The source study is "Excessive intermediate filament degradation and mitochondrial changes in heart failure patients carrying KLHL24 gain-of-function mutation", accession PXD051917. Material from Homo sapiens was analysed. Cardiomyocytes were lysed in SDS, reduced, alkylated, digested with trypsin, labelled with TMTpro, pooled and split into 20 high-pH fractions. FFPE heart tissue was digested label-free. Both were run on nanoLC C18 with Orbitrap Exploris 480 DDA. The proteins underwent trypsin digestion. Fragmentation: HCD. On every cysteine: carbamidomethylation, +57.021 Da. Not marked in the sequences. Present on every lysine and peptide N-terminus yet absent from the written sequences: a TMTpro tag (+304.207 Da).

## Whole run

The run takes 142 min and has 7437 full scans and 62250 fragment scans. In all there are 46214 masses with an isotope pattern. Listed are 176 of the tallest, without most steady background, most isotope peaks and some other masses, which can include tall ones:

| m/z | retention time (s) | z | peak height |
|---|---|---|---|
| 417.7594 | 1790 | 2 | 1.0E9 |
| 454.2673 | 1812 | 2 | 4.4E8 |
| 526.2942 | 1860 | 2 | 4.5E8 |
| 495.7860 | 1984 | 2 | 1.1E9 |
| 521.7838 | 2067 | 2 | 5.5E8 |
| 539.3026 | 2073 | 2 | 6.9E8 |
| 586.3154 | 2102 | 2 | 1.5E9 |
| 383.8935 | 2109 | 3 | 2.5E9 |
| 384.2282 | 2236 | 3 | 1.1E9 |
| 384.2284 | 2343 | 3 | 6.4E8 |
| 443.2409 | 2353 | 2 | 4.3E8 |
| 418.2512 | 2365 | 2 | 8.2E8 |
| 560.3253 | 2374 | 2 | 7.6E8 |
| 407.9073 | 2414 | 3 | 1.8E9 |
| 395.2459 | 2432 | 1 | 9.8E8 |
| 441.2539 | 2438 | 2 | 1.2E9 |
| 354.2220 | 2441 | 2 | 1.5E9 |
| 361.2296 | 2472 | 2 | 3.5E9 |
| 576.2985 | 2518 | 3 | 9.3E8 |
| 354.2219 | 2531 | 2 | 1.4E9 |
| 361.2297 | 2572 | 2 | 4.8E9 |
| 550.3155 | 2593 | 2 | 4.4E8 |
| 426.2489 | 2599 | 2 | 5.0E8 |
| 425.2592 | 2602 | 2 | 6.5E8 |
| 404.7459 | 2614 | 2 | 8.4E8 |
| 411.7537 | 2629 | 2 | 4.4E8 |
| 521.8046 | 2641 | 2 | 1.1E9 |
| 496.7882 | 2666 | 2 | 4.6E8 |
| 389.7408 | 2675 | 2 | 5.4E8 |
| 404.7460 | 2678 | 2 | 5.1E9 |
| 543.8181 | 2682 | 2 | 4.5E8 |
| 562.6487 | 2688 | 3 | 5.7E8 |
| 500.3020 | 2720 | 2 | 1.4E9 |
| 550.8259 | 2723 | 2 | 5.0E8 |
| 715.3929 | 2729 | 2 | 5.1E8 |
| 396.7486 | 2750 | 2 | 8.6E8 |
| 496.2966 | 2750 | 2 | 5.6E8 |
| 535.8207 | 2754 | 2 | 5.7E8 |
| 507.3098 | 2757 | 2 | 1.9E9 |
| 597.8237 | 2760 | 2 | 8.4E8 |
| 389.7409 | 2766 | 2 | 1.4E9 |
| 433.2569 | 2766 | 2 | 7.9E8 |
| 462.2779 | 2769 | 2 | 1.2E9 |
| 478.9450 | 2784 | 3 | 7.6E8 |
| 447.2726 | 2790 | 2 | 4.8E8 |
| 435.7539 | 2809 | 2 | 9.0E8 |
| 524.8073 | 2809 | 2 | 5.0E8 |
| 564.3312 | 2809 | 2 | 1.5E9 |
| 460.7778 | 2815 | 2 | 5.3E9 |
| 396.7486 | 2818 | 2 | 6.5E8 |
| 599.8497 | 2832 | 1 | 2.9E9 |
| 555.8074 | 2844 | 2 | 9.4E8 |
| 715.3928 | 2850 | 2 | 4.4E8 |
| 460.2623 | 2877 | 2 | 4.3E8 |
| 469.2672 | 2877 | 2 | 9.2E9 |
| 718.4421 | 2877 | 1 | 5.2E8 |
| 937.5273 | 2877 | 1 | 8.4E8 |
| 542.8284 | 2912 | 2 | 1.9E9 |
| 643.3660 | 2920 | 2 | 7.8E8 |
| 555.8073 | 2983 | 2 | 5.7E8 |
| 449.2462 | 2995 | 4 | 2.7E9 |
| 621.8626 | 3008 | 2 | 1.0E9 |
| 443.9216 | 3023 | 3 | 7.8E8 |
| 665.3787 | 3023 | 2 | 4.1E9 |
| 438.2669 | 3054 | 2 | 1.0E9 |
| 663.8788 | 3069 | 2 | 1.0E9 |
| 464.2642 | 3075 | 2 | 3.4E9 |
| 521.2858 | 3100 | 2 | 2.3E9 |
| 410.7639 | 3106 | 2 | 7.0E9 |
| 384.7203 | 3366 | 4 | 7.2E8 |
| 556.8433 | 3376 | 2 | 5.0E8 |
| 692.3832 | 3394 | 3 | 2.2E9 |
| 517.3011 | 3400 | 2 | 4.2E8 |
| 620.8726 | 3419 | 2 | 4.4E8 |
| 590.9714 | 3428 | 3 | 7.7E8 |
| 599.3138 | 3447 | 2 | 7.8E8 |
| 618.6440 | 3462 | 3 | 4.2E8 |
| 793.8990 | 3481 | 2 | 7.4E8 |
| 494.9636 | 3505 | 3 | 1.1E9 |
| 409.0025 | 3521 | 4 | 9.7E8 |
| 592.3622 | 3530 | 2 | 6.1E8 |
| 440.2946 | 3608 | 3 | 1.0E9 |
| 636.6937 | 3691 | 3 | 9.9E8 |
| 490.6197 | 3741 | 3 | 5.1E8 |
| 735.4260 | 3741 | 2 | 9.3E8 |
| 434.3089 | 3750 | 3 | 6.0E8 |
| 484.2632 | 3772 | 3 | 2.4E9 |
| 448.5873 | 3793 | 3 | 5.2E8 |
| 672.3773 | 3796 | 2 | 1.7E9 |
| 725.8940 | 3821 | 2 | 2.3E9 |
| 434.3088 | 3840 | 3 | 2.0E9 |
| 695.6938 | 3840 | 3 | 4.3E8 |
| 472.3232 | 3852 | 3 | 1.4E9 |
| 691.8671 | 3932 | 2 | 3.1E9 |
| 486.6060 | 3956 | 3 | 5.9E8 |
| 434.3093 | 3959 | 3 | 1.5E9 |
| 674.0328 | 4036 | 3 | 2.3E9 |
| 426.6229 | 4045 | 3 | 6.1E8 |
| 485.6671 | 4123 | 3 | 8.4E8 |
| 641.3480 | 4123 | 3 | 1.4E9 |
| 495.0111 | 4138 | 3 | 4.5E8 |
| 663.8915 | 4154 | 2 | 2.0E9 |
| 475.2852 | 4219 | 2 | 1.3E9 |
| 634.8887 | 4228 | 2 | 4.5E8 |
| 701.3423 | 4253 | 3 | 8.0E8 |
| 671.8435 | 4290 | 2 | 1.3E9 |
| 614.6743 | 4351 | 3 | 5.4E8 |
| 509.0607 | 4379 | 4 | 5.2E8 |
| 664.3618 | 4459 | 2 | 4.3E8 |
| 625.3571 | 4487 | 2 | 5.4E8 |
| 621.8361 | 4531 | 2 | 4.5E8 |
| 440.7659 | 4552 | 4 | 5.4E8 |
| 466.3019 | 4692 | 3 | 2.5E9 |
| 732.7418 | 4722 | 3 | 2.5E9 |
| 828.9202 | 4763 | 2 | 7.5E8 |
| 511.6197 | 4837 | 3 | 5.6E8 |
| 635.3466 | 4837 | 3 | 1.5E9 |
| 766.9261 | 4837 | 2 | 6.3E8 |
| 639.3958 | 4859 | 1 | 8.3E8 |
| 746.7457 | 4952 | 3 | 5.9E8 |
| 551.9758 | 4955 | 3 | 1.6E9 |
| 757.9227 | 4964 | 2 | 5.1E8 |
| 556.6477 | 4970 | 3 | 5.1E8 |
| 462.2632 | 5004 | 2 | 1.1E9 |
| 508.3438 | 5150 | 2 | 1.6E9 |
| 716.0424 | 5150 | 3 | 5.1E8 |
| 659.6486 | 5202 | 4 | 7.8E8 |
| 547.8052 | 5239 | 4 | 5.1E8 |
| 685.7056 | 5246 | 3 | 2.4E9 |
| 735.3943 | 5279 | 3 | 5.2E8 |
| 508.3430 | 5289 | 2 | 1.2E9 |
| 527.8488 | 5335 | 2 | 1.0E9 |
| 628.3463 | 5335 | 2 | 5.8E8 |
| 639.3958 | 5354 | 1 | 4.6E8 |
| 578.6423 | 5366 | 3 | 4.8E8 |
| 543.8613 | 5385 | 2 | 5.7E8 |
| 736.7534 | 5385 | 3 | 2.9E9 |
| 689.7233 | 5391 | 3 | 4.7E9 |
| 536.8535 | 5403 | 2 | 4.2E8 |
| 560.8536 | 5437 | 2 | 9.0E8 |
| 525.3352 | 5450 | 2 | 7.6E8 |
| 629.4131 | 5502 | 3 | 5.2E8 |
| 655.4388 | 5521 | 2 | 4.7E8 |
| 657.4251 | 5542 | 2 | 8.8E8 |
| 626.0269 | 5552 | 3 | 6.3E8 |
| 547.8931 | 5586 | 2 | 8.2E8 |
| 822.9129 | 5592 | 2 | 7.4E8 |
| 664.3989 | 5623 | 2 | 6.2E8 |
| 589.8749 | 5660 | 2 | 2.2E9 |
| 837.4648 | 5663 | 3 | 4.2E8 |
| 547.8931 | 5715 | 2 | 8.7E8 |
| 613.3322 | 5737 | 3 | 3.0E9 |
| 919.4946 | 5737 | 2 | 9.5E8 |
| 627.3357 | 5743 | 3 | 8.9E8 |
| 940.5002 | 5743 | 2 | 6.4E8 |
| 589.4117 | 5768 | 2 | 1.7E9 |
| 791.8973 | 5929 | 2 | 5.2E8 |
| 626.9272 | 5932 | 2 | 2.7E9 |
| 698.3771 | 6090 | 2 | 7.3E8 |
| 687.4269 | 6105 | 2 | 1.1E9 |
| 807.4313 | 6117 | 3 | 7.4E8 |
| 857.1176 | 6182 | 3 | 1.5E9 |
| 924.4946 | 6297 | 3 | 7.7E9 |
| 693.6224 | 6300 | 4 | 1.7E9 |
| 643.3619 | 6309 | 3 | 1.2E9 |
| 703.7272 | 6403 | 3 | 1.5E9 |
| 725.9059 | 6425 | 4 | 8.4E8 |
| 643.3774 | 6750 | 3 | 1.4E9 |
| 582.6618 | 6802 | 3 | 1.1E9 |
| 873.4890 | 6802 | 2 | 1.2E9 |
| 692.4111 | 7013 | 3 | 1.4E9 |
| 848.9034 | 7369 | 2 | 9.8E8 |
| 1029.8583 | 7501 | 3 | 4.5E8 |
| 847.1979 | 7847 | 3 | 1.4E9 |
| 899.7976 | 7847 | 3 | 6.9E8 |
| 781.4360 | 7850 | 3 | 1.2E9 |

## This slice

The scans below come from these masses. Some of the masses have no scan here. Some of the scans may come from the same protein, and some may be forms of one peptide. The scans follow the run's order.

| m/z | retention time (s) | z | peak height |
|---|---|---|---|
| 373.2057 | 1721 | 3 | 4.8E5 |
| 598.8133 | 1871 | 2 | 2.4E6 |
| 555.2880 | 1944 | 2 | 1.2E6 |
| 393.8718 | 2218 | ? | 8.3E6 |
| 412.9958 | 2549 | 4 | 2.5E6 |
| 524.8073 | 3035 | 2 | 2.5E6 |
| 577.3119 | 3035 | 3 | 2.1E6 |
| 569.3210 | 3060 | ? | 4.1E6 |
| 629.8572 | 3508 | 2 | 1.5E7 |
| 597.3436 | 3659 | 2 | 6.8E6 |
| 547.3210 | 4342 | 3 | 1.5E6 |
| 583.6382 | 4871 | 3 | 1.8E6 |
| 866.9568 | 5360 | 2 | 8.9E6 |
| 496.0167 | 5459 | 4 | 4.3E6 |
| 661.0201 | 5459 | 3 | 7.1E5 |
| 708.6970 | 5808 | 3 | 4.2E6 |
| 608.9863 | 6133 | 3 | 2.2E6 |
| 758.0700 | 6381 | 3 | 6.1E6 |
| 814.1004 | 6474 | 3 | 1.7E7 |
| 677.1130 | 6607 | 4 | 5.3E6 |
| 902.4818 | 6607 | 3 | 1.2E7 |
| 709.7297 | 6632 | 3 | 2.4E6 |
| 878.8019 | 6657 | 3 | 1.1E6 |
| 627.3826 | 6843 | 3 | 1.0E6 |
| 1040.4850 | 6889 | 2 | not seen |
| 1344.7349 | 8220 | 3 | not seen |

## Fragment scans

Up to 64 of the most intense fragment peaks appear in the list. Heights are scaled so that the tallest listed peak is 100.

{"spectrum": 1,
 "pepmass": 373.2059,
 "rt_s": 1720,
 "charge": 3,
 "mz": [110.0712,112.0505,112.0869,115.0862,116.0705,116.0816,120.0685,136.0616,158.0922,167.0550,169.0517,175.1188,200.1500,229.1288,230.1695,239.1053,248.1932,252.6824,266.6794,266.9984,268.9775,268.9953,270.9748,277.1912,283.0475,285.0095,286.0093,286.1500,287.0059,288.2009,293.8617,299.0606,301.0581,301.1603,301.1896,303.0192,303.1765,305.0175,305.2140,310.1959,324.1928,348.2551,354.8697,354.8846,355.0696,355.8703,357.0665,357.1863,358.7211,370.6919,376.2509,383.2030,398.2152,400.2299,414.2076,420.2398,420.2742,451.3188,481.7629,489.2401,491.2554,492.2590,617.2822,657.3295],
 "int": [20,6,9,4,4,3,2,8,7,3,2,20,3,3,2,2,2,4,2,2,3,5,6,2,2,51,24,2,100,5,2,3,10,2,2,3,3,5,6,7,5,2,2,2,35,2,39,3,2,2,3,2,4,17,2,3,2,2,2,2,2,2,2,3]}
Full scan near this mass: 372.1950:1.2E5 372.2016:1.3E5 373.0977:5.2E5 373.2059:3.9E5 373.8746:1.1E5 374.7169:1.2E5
Candidate: no peptide assigned

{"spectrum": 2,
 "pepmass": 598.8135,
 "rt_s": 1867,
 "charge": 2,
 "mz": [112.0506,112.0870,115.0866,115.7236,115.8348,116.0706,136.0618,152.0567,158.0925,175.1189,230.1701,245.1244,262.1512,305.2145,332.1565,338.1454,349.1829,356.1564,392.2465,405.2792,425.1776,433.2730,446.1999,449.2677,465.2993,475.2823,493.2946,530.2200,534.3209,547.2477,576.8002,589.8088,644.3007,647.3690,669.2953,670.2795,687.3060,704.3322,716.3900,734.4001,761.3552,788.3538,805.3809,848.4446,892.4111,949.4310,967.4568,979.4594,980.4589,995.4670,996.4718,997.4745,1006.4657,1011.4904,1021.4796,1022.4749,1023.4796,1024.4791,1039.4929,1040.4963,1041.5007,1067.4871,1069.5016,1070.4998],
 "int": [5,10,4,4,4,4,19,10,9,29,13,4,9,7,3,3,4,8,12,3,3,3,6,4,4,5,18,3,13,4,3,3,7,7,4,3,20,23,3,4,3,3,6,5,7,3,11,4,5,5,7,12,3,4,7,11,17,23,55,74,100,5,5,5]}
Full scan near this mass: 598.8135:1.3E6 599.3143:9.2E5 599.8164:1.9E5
Candidate: STPGSNSSR
Probability correct: 99%
Close rivals: none found
Ions assigned: y1 (175.1189) | y7 (704.3322) | y7-NH3 (687.3060) | b2 (493.2946) | b1 (392.2465) | Imm-R-NH3 (112.0870) | y1-NH3 (158.0925) | y2 (262.1512) | PGSN internal (356.1564) | b4 (647.3690) | cleaved tag (305.2145) | y4-NH3 (446.1999) | y8 (805.3809) | b6 (848.4446) | b2-H2O (475.2823) | b5 (734.4001) | y2-NH3 (245.1244) | y3 (349.1829) | a2 (465.2993) | p-H2O++ (589.8088) | y8-NH3 (788.3538) | y3-NH3 (332.1565) | b5-H2O (716.3900) | PGSNSS internal (530.2200)

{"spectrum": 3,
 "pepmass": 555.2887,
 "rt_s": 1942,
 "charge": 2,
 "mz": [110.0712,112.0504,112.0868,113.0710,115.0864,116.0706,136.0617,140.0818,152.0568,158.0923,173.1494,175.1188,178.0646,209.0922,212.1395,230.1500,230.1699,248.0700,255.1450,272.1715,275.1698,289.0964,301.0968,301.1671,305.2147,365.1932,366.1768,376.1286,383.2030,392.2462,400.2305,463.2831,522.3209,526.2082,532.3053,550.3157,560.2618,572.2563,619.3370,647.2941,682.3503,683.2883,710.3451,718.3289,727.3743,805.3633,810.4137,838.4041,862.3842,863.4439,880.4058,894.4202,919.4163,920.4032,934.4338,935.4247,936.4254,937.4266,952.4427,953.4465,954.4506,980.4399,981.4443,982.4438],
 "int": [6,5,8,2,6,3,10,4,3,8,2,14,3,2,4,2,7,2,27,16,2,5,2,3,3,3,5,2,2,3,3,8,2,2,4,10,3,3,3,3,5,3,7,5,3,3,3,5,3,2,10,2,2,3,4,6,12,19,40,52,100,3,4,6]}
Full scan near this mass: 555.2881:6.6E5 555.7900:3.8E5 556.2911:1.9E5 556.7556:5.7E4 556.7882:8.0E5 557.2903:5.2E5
Candidate: SASCQPR
Probability correct: 99%
Close rivals: none found
Ions assigned: y2-NH3 (255.1450) | y2 (272.1715) | y1 (175.1188) | b3 (550.3157) | y1-NH3 (158.0923) | Imm-R-NH3 (112.0868) | b2 (463.2831) | b4 (710.3451) | b5 (838.4041) | a4 (682.3503) | y6 (718.3289) | b3-H2O (532.3053) | cleaved tag (305.2147) | a5 (810.4137) | y5 (647.2941) | y4 (560.2618) | b1 (392.2462) | y3 (400.2305) | y3-NH3 (383.2030) | a3 (522.3209) | SCQ internal (376.1286)

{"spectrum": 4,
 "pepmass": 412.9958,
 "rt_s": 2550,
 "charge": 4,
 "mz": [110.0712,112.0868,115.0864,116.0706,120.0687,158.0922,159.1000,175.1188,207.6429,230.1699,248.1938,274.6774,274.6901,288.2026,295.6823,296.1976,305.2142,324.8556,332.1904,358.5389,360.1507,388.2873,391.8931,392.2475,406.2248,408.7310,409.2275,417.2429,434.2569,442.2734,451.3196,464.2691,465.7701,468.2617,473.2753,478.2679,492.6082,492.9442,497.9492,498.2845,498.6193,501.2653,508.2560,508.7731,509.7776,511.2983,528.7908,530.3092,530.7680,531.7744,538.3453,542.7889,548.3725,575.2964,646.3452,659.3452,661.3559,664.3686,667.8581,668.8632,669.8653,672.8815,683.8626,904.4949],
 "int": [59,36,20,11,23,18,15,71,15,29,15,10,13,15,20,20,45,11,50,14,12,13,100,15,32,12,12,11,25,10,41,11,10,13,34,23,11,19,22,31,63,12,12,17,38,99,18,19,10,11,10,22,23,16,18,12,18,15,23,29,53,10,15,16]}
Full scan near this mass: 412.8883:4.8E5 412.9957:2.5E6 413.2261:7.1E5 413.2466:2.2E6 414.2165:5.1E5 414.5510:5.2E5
Candidate: ERPEREPK
Probability correct: 99%
Close rivals: none found
Ions assigned: cleaved tag (305.2142) | y1 (451.3196) | Imm-R-NH3 (112.0868) | b1 (434.2569) | y2 (548.3725) | b5-NH3++ (478.2679) | b6-NH3++ (542.7889) | b2++ (295.6823) | y6++ (530.3092) | y2++ (274.6901) | b4++ (408.7310) | b5+++ (324.8556)

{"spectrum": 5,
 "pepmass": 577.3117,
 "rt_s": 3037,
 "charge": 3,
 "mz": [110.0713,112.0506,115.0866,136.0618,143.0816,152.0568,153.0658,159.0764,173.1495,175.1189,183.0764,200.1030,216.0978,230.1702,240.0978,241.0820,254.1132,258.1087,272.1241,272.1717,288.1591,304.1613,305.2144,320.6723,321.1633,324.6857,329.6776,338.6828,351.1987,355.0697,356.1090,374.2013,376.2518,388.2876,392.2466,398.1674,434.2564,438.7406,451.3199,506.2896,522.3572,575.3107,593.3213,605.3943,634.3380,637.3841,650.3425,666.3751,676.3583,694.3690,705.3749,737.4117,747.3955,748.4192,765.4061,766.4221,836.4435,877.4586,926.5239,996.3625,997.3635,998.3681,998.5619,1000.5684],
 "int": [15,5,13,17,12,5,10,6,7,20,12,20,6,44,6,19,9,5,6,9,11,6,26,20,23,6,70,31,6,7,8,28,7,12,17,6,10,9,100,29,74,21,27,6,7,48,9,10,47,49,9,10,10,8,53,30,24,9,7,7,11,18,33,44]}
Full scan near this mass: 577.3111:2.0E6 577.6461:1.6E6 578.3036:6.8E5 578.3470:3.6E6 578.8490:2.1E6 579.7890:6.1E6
Candidate: SNSTAAQEDAK
Probability correct: 99%
Close rivals: none found
Ions assigned: y1 (451.3199) | y2 (522.3572) | b5 (765.4061) | b4 (694.3690) | y3 (637.3841) | b4-H2O (676.3583) | y4 (766.4221) | b2 (506.2896) | b3 (593.3213) | cleaved tag (305.2144) | b6 (836.4435) | b3-H2O (575.3107) | AQ internal (200.1030) | b1 (392.2466) | AA-CO internal (115.0866) | AA internal (143.0816) | a4 (666.3751) | a5 (737.4117) | b5-H2O (747.3955) | y5-NH3 (877.4586) | y5-H2O++ (438.7406) | y4-H2O (748.4192) | QE-H2O internal (240.0978) | QE internal (258.1087)

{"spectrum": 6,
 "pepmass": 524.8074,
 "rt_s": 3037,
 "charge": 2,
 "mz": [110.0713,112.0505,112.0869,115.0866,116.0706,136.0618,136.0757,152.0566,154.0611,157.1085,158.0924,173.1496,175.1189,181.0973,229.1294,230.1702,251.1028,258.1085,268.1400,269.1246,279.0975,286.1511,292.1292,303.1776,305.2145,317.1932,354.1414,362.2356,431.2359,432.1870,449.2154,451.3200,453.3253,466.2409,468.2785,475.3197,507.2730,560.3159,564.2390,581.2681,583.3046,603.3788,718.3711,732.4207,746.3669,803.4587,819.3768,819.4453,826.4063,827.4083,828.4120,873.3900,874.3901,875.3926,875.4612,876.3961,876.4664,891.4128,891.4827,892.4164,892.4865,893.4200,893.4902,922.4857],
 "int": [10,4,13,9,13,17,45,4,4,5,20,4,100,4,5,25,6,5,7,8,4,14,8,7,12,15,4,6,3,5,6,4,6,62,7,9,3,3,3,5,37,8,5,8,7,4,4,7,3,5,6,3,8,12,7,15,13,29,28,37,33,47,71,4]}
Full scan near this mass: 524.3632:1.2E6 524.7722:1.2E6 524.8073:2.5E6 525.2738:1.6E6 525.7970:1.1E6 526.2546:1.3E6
Candidate: GLQEAAR
Probability correct: 95%
Close rivals: none found
Ions assigned: y1 (175.1189) | y1-NH3 (158.0924) | y3 (317.1932) | Imm-R-NH3 (112.0869) | cleaved tag (305.2145) | b2 (475.3197) | b4 (732.4207) | b3 (603.3788) | b1 (362.2356) | y2-NH3 (229.1294) | y1-H2O (157.1085) | b5 (803.4587)

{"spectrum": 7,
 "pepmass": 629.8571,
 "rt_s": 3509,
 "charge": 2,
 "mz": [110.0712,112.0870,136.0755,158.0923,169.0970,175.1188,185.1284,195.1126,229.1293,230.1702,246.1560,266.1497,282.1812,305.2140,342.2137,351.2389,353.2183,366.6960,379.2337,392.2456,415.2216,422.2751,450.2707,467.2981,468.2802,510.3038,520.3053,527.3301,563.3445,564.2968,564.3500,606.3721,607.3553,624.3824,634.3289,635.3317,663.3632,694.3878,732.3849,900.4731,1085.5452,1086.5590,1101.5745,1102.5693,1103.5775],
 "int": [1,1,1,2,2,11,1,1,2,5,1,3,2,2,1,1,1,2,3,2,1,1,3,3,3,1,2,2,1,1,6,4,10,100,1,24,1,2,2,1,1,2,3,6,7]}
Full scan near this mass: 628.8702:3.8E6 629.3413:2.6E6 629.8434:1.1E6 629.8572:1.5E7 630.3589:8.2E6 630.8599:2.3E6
Candidate: SQDPPALAR
Probability correct: 99%
Close rivals: none found
Ions assigned: y6 (624.3824) | b3 (635.3317) | y1 (175.1188) | y6-NH3 (607.3553) | PPAL internal (379.2337) | PPA internal (266.1497) | PPALA internal (450.2707) | b1 (392.2456) | y1-NH3 (158.0923) | y5 (527.3301) | cleaved tag (305.2140) | b4 (732.3849) | PA internal (169.0970) | b2 (520.3053) | PAL internal (282.1812) | y2-NH3 (229.1293) | y2 (246.1560) | b6 (900.4731) | y5-NH3 (510.3038) | Imm-R-NH3 (112.0870) | PALA internal (353.2183) | PP internal (195.1126) | y3-NH3 (342.2137) | AL internal (185.1284)

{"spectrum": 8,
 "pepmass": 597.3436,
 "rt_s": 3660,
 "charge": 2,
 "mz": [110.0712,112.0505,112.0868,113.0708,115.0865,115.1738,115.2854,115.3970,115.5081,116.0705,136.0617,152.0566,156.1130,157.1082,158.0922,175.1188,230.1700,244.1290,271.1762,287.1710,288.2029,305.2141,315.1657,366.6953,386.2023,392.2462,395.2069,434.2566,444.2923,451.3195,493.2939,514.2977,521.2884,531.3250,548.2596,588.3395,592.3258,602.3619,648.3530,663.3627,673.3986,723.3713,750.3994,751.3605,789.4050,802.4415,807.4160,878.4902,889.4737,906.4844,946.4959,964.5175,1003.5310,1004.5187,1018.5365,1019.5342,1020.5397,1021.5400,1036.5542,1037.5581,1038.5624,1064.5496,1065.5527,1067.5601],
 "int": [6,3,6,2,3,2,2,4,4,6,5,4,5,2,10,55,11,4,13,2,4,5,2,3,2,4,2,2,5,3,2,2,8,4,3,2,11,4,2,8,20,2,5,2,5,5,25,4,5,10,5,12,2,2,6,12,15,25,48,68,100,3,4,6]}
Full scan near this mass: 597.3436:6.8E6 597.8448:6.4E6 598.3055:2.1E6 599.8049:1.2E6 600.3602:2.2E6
Candidate: SEAASGVLR
Probability correct: 99%
Close rivals: none found
Ions assigned: y1 (175.1188) | b6 (807.4160) | y7 (673.3986) | y2-NH3 (271.1762) | b3 (592.3258) | y1-NH3 (158.0922) | b7 (906.4844) | b4 (663.3627) | b2 (521.2884) | Imm-R-NH3 (112.0868) | b5 (750.3994) | y8 (802.4415) | y4 (444.2923) | b6-H2O (789.4050) | cleaved tag (305.2141) | b1 (392.2462) | y2 (288.2029) | a7 (878.4902) | y6 (602.3619) | y5 (531.3250) | SGV internal (244.1290) | y1-H2O (157.1082) | y5-NH3 (514.2977) | ASGV internal (315.1657) | p-H2O++ (588.3395) | a2 (493.2939)

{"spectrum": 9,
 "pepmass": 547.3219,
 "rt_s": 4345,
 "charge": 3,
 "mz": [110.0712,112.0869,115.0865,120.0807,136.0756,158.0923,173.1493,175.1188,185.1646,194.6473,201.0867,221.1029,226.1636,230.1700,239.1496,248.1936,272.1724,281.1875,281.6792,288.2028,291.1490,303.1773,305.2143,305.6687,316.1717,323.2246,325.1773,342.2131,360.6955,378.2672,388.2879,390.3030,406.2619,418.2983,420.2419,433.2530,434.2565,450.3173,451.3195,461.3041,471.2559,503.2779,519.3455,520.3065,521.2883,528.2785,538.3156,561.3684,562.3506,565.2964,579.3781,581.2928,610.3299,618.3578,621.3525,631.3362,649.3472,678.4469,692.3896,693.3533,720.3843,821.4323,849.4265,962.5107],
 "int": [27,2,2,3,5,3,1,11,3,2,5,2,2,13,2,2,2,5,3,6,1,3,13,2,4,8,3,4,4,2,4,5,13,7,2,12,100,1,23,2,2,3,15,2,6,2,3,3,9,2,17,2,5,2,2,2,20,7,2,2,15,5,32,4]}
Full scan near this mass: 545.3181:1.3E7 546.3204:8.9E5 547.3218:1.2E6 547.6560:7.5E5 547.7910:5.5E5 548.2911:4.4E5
Candidate: ESQAELVQK
Probability correct: 99%
Close rivals: none found
Ions assigned: b1 (434.2565) | b5 (849.4265) | y1 (451.3195) | b3 (649.3472) | y2 (579.3781) | b4 (720.3843) | a1 (406.2619) | cleaved tag (305.2143) | y2-NH3 (562.3506) | y3 (678.4469) | b2 (521.2883) | a5 (821.4323) | AE internal (201.0867) | b6 (962.5107) | b2-H2O (503.2779) | y2-NH3++ (281.6792) | y2-H2O (561.3684) | a4 (692.3896) | b3-H2O (631.3362) | y1++ (226.1636) | a3 (621.3525)

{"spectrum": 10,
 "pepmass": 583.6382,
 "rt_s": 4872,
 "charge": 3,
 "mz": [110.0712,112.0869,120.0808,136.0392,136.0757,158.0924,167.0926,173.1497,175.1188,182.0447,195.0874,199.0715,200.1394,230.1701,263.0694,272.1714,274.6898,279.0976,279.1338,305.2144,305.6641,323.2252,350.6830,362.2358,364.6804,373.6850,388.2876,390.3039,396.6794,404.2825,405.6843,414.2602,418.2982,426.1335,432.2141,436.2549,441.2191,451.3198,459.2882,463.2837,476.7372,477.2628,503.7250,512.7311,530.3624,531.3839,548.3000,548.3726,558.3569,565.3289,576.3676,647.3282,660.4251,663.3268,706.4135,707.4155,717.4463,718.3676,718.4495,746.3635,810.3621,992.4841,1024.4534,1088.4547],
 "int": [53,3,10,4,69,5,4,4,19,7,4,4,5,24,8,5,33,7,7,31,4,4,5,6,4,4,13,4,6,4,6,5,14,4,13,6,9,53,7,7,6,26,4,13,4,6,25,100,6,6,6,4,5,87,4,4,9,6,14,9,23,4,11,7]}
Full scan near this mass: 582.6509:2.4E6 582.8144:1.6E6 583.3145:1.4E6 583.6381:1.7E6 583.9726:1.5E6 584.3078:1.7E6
Candidate: GDADM[+15.9949]YDLPK
Probability correct: 99%
Close rivals: none found
Ions assigned: y2 (548.3726) | b4 (663.3268) | Imm-Y (136.0757) | y1 (451.3198) | y2++ (274.6898) | cleaved tag (305.2144) | b2 (477.2628) | b3 (548.3000) | b5 (810.3621) | b7-CH4SO (1024.4534) | b5-CH4SO (746.3635) | DM[+15.9949] internal (263.0694) | b7 (1088.4547) | YD internal (279.0976) | b1 (362.2358) | y2-H2O (530.3624) | DM[+15.9949]Y internal (426.1335)

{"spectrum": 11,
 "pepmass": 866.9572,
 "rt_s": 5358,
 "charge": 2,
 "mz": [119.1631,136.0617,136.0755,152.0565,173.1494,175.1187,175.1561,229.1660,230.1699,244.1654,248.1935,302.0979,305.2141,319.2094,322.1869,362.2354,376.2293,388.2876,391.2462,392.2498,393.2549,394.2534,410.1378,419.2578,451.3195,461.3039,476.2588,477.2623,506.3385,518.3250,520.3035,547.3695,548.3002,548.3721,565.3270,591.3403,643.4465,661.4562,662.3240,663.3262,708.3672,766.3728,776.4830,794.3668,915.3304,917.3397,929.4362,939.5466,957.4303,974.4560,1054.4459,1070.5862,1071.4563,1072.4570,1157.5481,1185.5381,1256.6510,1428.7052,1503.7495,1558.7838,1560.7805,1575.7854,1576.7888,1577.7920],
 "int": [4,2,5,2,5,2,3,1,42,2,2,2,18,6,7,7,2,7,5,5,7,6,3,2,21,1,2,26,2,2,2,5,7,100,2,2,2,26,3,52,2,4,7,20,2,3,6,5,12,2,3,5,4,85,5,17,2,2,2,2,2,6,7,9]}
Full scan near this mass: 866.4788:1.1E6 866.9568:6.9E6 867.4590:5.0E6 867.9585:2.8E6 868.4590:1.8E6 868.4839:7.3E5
Against scan 10, the neutral mass is about 15.99 Da lighter. Shared peaks include scan 10's b1, b2, b3, b4, y1 and y2. Moved by the same mass: scan 10's b5 to 794.3668, b7 to 1072.4570.
Candidate: GDADMYDLPK
Probability correct: 99%
Close rivals: none found
Ions assigned: y2 (548.3721) | b7 (1072.4570) | b4 (663.3262) | b2 (477.2623) | y3 (661.4562) | y1 (451.3195) | b5 (794.3668) | cleaved tag (305.2141) | b8 (1185.5381) | b6 (957.4303) | b3 (548.3002) | y4 (776.4830) | b1 (362.2354) | a6 (929.4362) | a8 (1157.5481) | Imm-Y (136.0755) | y6 (1070.5862) | y5 (939.5466) | a5 (766.3728) | b7-H2O (1054.4459) | DMY internal (410.1378) | DAD internal (302.0979) | y3-H2O (643.4465) | a3 (520.3035) | y8 (1256.6510)

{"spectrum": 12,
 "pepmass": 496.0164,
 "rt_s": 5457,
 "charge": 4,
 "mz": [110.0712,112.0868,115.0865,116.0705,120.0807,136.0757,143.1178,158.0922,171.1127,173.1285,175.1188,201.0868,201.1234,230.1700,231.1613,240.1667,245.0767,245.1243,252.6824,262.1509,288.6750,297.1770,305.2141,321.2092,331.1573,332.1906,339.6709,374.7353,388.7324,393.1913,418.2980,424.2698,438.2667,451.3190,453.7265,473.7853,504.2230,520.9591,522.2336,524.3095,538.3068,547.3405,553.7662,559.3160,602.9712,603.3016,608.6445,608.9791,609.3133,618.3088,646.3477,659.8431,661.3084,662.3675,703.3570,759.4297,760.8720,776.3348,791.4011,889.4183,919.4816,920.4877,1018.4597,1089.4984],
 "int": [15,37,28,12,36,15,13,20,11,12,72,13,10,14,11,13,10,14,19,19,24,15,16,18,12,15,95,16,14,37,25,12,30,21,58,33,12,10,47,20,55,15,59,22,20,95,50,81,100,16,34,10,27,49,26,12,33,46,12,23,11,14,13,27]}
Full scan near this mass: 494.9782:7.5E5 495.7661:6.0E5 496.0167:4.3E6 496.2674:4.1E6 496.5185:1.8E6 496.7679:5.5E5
Candidate: RDSIVAELDREMSR
Probability correct: 99%
Close rivals: none found
Ions assigned: y5++ (339.6709) | y10++ (603.3016) | y1 (175.1188) | y9++ (553.7662) | y7++ (453.7265) | b7++ (538.3068) | y4 (522.2336) | y6-NH3 (776.3348) | Imm-R-NH3 (112.0868) | y3 (393.1913) | b3-NH3 (646.3477) | b6++ (473.7853) | y13++ (760.8720) | b5++ (438.2667) | y5-NH3 (661.3084) | y9-NH3 (1089.4984) | y12++ (703.3570) | b2++ (288.6750) | y7-NH3 (889.4183) | b2-NH3 (559.3160) | y1-NH3 (158.0922) | y2 (262.1509) | cleaved tag (305.2141) | b3++ (332.1906) | y2-NH3 (245.1243) | b4++ (388.7324) | y8-NH3 (1018.4597) | VA-CO internal (143.1178) | AE internal (201.0868) | y5-NH3++ (331.1573) | b4-NH3 (759.4297) | y4-H2O (504.2230) | SI-CO internal (173.1285) | b1++ (231.1613) | VA internal (171.1127) | y11++ (659.8431) | SI internal (201.1234)

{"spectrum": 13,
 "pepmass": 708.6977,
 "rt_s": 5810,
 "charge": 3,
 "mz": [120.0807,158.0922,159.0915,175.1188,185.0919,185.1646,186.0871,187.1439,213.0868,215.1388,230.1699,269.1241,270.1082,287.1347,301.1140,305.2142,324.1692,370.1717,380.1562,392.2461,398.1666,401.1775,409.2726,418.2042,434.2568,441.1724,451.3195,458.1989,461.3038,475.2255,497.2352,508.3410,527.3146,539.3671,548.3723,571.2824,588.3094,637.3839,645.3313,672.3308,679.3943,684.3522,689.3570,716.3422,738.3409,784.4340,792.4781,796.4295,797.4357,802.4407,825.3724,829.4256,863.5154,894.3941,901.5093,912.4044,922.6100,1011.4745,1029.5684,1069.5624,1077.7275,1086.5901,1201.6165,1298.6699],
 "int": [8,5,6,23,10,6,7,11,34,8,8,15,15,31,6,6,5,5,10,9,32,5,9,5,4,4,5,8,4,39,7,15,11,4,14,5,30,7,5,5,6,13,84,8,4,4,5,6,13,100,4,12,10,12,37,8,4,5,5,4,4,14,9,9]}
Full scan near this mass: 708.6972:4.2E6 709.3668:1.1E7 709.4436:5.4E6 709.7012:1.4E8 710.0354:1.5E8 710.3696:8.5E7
Candidate: ESCGSSVLTDFEGK
Probability correct: 90%
Close rivals: none found
Ions assigned: y2 (508.3410) | b6-H2O (894.3941) | b6 (912.4044) | Imm-F (120.0807) | y3 (637.3839) | cleaved tag (305.2142) | y1 (451.3195) | b7 (1011.4745) | b4 (738.3409) | b5 (825.3724) | b1 (434.2568)
Likely also present: STVSLAWPKPK (3+), giving y2 (548.3723) | b4 (679.3943) | b5 (792.4781) | b6 (863.5154) | y4 (1077.7275)

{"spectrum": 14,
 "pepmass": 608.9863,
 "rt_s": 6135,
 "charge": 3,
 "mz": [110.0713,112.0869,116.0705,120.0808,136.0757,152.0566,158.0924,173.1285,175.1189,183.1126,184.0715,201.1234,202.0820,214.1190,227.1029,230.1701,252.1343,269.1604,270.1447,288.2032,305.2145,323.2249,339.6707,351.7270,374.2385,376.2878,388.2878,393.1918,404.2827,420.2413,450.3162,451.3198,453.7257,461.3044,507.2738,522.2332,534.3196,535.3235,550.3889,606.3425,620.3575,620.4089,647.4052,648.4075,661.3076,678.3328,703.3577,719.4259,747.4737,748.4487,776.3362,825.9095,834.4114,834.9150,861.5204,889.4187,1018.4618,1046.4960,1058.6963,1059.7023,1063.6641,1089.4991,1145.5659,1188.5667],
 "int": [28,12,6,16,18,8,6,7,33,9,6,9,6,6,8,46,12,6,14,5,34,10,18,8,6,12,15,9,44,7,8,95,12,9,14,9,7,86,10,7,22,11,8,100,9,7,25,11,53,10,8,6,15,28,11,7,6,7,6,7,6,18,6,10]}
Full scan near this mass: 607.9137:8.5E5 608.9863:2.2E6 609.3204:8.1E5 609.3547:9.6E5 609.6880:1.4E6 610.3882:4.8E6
Relative to scan 12, this peptide measures about 156.10 Da lighter. Recurring here: that scan's y1, y3, y4, y5++, y7++ and y12++.
Candidate: DSIVAELDREMSR
Probability correct: 99%
Close rivals: none found
Ions assigned: cleaved tag (305.2145) | y1 (175.1189) | y12++ (703.3577) | b3 (620.3575) | y5++ (339.6707) | y9-NH3 (1089.4991) | b2 (507.2738) | y7++ (453.7257) | Imm-R-NH3 (112.0869) | b4 (719.4259) | y10-NH3 (1188.5667) | y3 (393.1918) | y4 (522.2332) | y5-NH3 (661.3076) | y6-NH3 (776.3362) | y5 (678.3328) | y7-NH3 (889.4187) | b1 (420.2413) | y8-NH3 (1018.4618) | y1-NH3 (158.0924)

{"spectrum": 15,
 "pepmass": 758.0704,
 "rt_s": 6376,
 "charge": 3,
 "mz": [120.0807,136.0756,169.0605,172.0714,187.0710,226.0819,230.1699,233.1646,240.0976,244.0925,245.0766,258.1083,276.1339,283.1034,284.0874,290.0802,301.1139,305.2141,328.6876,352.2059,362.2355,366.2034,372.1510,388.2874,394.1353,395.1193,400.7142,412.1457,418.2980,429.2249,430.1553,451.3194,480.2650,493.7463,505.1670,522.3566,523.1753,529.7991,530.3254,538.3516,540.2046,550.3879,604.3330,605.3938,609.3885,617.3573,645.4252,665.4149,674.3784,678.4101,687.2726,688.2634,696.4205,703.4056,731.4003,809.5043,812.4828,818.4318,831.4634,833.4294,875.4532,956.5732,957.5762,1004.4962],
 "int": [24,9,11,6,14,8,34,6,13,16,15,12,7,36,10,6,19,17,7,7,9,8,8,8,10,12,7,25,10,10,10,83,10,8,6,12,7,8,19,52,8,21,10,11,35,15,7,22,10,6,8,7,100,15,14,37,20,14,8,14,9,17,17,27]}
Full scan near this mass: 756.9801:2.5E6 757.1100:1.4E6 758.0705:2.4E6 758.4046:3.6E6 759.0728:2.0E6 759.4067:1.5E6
Candidate: GPASGGSGEVDELFDVK
Probability correct: 99%
Close rivals: none found
Ions assigned: y1 (451.3194) | b9 (1004.4962) | Imm-F (120.0807) | y3 (665.4149) | y2 (550.3879) | y4 (812.4828) | b3 (530.3254) | cleaved tag (305.2141) | a6 (703.4056) | b4 (617.3573) | b6 (731.4003) | b7 (818.4318) | b5 (674.3784) | b1 (362.2355) | b8 (875.4532)

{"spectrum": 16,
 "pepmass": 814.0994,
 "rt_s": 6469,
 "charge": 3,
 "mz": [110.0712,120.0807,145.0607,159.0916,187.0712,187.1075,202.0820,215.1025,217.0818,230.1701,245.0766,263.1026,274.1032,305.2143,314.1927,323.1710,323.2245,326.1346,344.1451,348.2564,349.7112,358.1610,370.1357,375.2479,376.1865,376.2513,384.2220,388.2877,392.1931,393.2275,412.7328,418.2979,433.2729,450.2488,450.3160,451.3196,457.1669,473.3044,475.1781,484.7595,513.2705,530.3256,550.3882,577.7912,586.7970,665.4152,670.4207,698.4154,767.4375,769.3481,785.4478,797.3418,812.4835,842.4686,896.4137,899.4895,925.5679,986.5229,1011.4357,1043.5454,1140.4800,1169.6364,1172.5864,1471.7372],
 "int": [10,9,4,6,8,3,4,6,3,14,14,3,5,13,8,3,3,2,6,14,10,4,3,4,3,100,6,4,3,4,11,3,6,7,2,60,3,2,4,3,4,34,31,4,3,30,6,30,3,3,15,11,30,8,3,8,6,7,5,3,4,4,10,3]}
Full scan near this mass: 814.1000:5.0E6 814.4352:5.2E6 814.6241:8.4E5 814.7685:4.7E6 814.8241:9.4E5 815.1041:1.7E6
Relative to scan 15, this peptide measures about 168.09 Da heavier. The peaks in common include that scan's y1, y2, y3 and y4. Moved by the same mass: that scan's b1 to 530.3256 (b3 here), b3 to 698.4154 (b5 here), b4 to 785.4478 (b6 here), b5 to 842.4686 (b7 here), b6 to 899.4895 (b8 here).
Candidate: APGPASGGSGEVDELFDVK
Probability correct: 99%
Close rivals: none found
Ions assigned: b1 (376.2513) | y1 (451.3196) | b3 (530.3256) | y2 (550.3882) | b5 (698.4154) | y4 (812.4835) | y3 (665.4152) | b6 (785.4478) | DE internal (245.0766) | a1 (348.2564) | cleaved tag (305.2143) | b11 (1172.5864) | Imm-F (120.0807) | b8 (899.4895) | GE internal (187.0712) | b7 (842.4686) | b9 (986.5229) | VD internal (215.1025) | a5 (670.4207) | EVD internal (344.1451) | y5 (925.5679) | SGE internal (274.1032) | SG internal (145.0607) | y7 (1169.6364) | SGG internal (202.0820) | DEL internal (358.1610) | b10 (1043.5454) | DE-CO internal (217.0818) | LFD internal (376.1865) | b6-H2O (767.4375) | PGPA internal (323.1710) | FD internal (263.1026) | VD-CO internal (187.1075) | EVD-H2O internal (326.1346) | b2 (473.3044)

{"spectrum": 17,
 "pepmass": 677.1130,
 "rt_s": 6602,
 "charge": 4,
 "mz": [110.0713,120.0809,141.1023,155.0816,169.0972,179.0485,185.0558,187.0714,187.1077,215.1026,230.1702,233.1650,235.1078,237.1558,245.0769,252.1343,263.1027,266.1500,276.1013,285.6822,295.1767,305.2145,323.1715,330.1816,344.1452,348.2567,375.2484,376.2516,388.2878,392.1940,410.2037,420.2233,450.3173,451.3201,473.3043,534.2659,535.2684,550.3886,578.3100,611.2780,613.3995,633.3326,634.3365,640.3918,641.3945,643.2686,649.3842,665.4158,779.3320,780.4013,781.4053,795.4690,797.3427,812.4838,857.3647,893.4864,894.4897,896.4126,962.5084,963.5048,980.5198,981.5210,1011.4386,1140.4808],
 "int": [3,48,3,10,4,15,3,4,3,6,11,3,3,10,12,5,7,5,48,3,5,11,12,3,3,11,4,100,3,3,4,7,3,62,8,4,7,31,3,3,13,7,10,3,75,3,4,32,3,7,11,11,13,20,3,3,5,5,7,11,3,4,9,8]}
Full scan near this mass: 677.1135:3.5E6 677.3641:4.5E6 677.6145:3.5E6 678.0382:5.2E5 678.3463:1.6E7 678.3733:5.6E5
Against scan 16, the neutral mass is about 265.15 Da heavier. Recurring here: that scan's b1, b2, y1, y2, y3 and y4. Shifted by that mass: that scan's b3 to 795.4690 (b6 here).
Candidate: APPAPGPASGGSGEVDELFDVK
Probability correct: 90%
Close rivals: none found
Ions assigned: b1 (376.2516) | b4 (641.3945) | y1 (451.3201) | Imm-F (120.0809) | y3 (665.4158) | y2 (550.3886) | y4 (812.4838) | a4 (613.3995) | PAPG internal (323.1715) | DE internal (245.0769) | b6 (795.4690) | a1 (348.2567) | cleaved tag (305.2145) | PG internal (155.0816) | b2 (473.3043) | PPAPG internal (420.2233) | FD internal (263.1027) | VD internal (215.1026) | PGP internal (252.1343) | PPA internal (266.1500) | PA internal (169.0972) | PGPAS internal (410.2037) | GE internal (187.0714) | EVD internal (344.1452) | VD-CO internal (187.1077) | FD-CO internal (235.1078) | PA-CO internal (141.1023)

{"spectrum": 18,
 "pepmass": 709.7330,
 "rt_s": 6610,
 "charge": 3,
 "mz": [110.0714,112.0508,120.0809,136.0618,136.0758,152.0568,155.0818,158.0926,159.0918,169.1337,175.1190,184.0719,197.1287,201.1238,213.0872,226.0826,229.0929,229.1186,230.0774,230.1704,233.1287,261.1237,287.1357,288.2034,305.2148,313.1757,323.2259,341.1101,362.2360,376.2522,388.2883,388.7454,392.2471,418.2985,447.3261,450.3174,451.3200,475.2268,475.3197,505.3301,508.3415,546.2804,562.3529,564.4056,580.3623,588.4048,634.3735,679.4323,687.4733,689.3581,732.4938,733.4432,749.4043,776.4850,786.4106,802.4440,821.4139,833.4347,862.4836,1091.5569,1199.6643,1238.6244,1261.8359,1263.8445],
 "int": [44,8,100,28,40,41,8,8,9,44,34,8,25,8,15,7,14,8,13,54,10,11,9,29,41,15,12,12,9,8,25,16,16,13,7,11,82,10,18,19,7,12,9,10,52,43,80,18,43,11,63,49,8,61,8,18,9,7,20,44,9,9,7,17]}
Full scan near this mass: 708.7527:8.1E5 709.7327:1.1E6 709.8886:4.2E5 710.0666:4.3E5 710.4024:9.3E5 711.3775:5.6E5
Candidate: SIEVENDFLPVEK
Probability correct: 99%
Close rivals: none found
Ions assigned: Imm-F (120.0809) | y1 (451.3200) | b3 (634.3735) | y4 (776.4850) | y2 (580.3623) | b4 (733.4432) | b7 (1091.5569) | cleaved tag (305.2148) | b5 (862.4836) | b2 (505.3301) | y3 (679.4323) | b1 (392.2471) | y4++ (388.7454) | b8 (1238.6244) | y2-H2O (562.3529)

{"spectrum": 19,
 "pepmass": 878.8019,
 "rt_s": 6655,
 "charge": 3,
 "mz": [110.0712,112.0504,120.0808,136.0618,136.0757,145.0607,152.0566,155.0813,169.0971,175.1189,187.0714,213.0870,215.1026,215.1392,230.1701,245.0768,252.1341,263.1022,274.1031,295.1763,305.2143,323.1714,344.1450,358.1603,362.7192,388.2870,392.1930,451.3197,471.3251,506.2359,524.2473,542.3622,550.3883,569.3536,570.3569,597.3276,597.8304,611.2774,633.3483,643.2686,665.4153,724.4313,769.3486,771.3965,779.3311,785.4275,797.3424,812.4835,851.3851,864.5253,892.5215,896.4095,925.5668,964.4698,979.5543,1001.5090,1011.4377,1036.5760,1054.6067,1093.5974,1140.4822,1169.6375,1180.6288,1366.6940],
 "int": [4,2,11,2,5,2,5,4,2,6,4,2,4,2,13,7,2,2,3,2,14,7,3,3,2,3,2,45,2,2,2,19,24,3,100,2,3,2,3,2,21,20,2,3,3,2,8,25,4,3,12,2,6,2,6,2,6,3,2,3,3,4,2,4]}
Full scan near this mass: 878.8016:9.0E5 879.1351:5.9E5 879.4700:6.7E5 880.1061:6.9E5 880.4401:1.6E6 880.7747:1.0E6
Relative to scan 17, this peptide measures about 71.04 Da lighter. The peaks in common include scan 17's y1, y2, y3 and y4. Shifted by that mass: scan 17's b4 to 570.3569 (b3 here), b6 to 724.4313 (b5 here).
Candidate: PPAPGPASGGSGEVDELFDVK
Probability correct: 99%
Close rivals: none found
Ions assigned: b3 (570.3569) | y1 (451.3197) | y4 (812.4835) | y2 (550.3883) | y3 (665.4153) | b5 (724.4313) | a3 (542.3622) | cleaved tag (305.2143) | b7 (892.5215) | Imm-F (120.0808) | PAPG internal (323.1714) | DE internal (245.0768) | b8 (979.5543) | y5 (925.5668) | PG internal (155.0813) | GE internal (187.0714) | y7 (1169.6375) | VD internal (215.1026) | b13 (1366.6940) | b9 (1036.5760) | EVD internal (344.1450) | SGE internal (274.1031) | b10 (1093.5974) | DEL internal (358.1603) | a7 (864.5253) | PGP internal (252.1341) | a2 (471.3251) | FD internal (263.1022) | y6 (1054.6067) | b11 (1180.6288) | SG internal (145.0607) | PA internal (169.0971)

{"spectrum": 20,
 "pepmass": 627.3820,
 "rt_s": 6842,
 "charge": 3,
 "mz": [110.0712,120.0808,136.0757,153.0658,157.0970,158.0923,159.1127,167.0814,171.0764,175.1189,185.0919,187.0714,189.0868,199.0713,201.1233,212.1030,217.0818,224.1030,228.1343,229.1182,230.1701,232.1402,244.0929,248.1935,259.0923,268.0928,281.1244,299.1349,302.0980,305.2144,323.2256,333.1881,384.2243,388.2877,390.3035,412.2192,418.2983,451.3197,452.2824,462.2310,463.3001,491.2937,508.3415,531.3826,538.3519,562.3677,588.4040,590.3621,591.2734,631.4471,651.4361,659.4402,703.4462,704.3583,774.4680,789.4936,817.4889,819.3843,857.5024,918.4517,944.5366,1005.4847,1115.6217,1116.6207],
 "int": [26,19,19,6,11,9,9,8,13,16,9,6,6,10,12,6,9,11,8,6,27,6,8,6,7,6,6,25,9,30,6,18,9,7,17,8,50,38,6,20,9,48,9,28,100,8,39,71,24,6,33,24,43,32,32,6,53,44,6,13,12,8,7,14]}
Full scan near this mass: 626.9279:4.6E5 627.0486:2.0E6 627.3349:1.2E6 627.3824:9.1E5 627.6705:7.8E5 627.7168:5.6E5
Candidate: unidentified
Some peaks fit a peptide that may have been co-isolated: ILGADTSVDLEETGR (3+), giving y1 (175.1189) | y2 (232.1402) | y3 (333.1881) | y4 (462.2310) | b2 (531.3826) | b3 (588.4040) | y5 (591.2734) | b4 (659.4402) | y6 (704.3583) | b5 (774.4680) | y7 (819.3843) | y8 (918.4517) | y9 (1005.4847)

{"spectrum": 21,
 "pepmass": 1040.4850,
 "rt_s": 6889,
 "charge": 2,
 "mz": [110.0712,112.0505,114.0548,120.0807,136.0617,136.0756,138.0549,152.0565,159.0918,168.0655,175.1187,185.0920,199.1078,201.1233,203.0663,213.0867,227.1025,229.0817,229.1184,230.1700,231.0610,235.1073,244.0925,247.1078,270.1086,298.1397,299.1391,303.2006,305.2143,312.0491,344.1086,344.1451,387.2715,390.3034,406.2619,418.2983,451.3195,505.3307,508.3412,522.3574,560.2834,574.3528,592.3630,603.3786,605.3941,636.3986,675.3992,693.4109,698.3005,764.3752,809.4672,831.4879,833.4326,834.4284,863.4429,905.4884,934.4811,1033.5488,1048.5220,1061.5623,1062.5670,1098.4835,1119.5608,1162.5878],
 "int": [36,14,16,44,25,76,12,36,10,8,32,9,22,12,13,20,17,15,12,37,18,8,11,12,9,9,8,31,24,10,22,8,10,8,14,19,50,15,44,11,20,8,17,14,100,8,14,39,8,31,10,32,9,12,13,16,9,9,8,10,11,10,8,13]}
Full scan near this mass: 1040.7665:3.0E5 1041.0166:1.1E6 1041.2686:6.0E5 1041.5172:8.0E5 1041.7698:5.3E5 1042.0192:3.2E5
Candidate: unidentified

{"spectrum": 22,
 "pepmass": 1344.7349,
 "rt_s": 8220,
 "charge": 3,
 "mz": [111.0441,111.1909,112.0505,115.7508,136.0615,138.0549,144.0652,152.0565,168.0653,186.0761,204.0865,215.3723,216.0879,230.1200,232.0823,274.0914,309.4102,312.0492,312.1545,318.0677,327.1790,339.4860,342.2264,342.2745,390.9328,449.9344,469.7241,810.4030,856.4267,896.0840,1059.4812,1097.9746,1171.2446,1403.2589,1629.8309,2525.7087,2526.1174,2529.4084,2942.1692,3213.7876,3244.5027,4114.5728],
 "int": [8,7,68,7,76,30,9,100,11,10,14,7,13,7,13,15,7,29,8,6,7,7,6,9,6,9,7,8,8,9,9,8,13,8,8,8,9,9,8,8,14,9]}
Candidate: unknown

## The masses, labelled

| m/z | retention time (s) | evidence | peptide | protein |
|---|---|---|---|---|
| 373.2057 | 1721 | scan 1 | unassigned | - |
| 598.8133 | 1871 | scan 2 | STPGSNSSR | a variant or close relative of ZNF185 |
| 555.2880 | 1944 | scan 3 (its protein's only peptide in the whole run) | SASCQPR | ARHGAP42 (rests on one peptide) |
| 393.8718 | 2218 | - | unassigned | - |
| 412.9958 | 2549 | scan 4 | ERPEREPK | SH3KBP1 |
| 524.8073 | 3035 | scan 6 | GLQEAAR | LZTS2 |
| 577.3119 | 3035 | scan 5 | SNSTAAQEDAK | ZNF185 |
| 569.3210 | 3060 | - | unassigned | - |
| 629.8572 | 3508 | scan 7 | SQDPPALAR | ZNF185 |
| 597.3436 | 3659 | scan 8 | SEAASGVLR | ZNF185 |
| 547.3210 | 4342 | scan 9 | ESQAELVQK | LZTS2 |
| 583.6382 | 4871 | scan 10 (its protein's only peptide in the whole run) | GDADM[+15.9949]YDLPK | EMD (rests on one peptide) |
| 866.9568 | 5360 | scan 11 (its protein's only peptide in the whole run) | GDADMYDLPK | EMD (rests on one peptide) |
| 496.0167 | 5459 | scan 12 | RDSIVAELDREMSR | COPE |
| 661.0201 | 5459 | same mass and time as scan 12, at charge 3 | RDSIVAELDREMSR | COPE |
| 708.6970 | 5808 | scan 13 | ESCGSSVLTDFEGK | ZNF185 |
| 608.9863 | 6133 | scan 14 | DSIVAELDREMSR | COPE |
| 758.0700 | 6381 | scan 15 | GPASGGSGEVDELFDVK | COPE |
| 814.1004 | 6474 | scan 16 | APGPASGGSGEVDELFDVK | COPE |
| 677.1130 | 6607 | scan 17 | APPAPGPASGGSGEVDELFDVK | COPE |
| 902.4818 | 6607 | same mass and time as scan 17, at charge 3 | APPAPGPASGGSGEVDELFDVK | COPE |
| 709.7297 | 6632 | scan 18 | SIEVENDFLPVEK | SH3KBP1 |
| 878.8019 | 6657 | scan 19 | PPAPGPASGGSGEVDELFDVK | COPE |
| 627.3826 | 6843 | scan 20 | unassigned | - |
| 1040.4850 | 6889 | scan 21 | unassigned | - |
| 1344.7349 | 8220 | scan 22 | unassigned | - |

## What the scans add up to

- Scans 2, 5, 7, 8 and 13: 5 peptides of Zinc finger protein 185 (ZNF185, O15231) or of its close relatives.
- Scans 4 and 18: 2 peptides of SH3 domain-containing kinase-binding protein 1 (SH3KBP1, Q96B97). These scans cover residues 230-242 and 380-387 of its 665 residues.
- Scans 6 and 9: 2 peptides of Leucine zipper putative tumor suppressor 2 (LZTS2, Q9BRK4). These scans cover residues 459-467 and 494-500 of its 669 residues.
- Scans 12, 14, 15, 16, 17 and 19: 6 peptides of Coatomer subunit epsilon (COPE, O14579). These scans cover residues 2-23 and 97-110 of its 308 residues.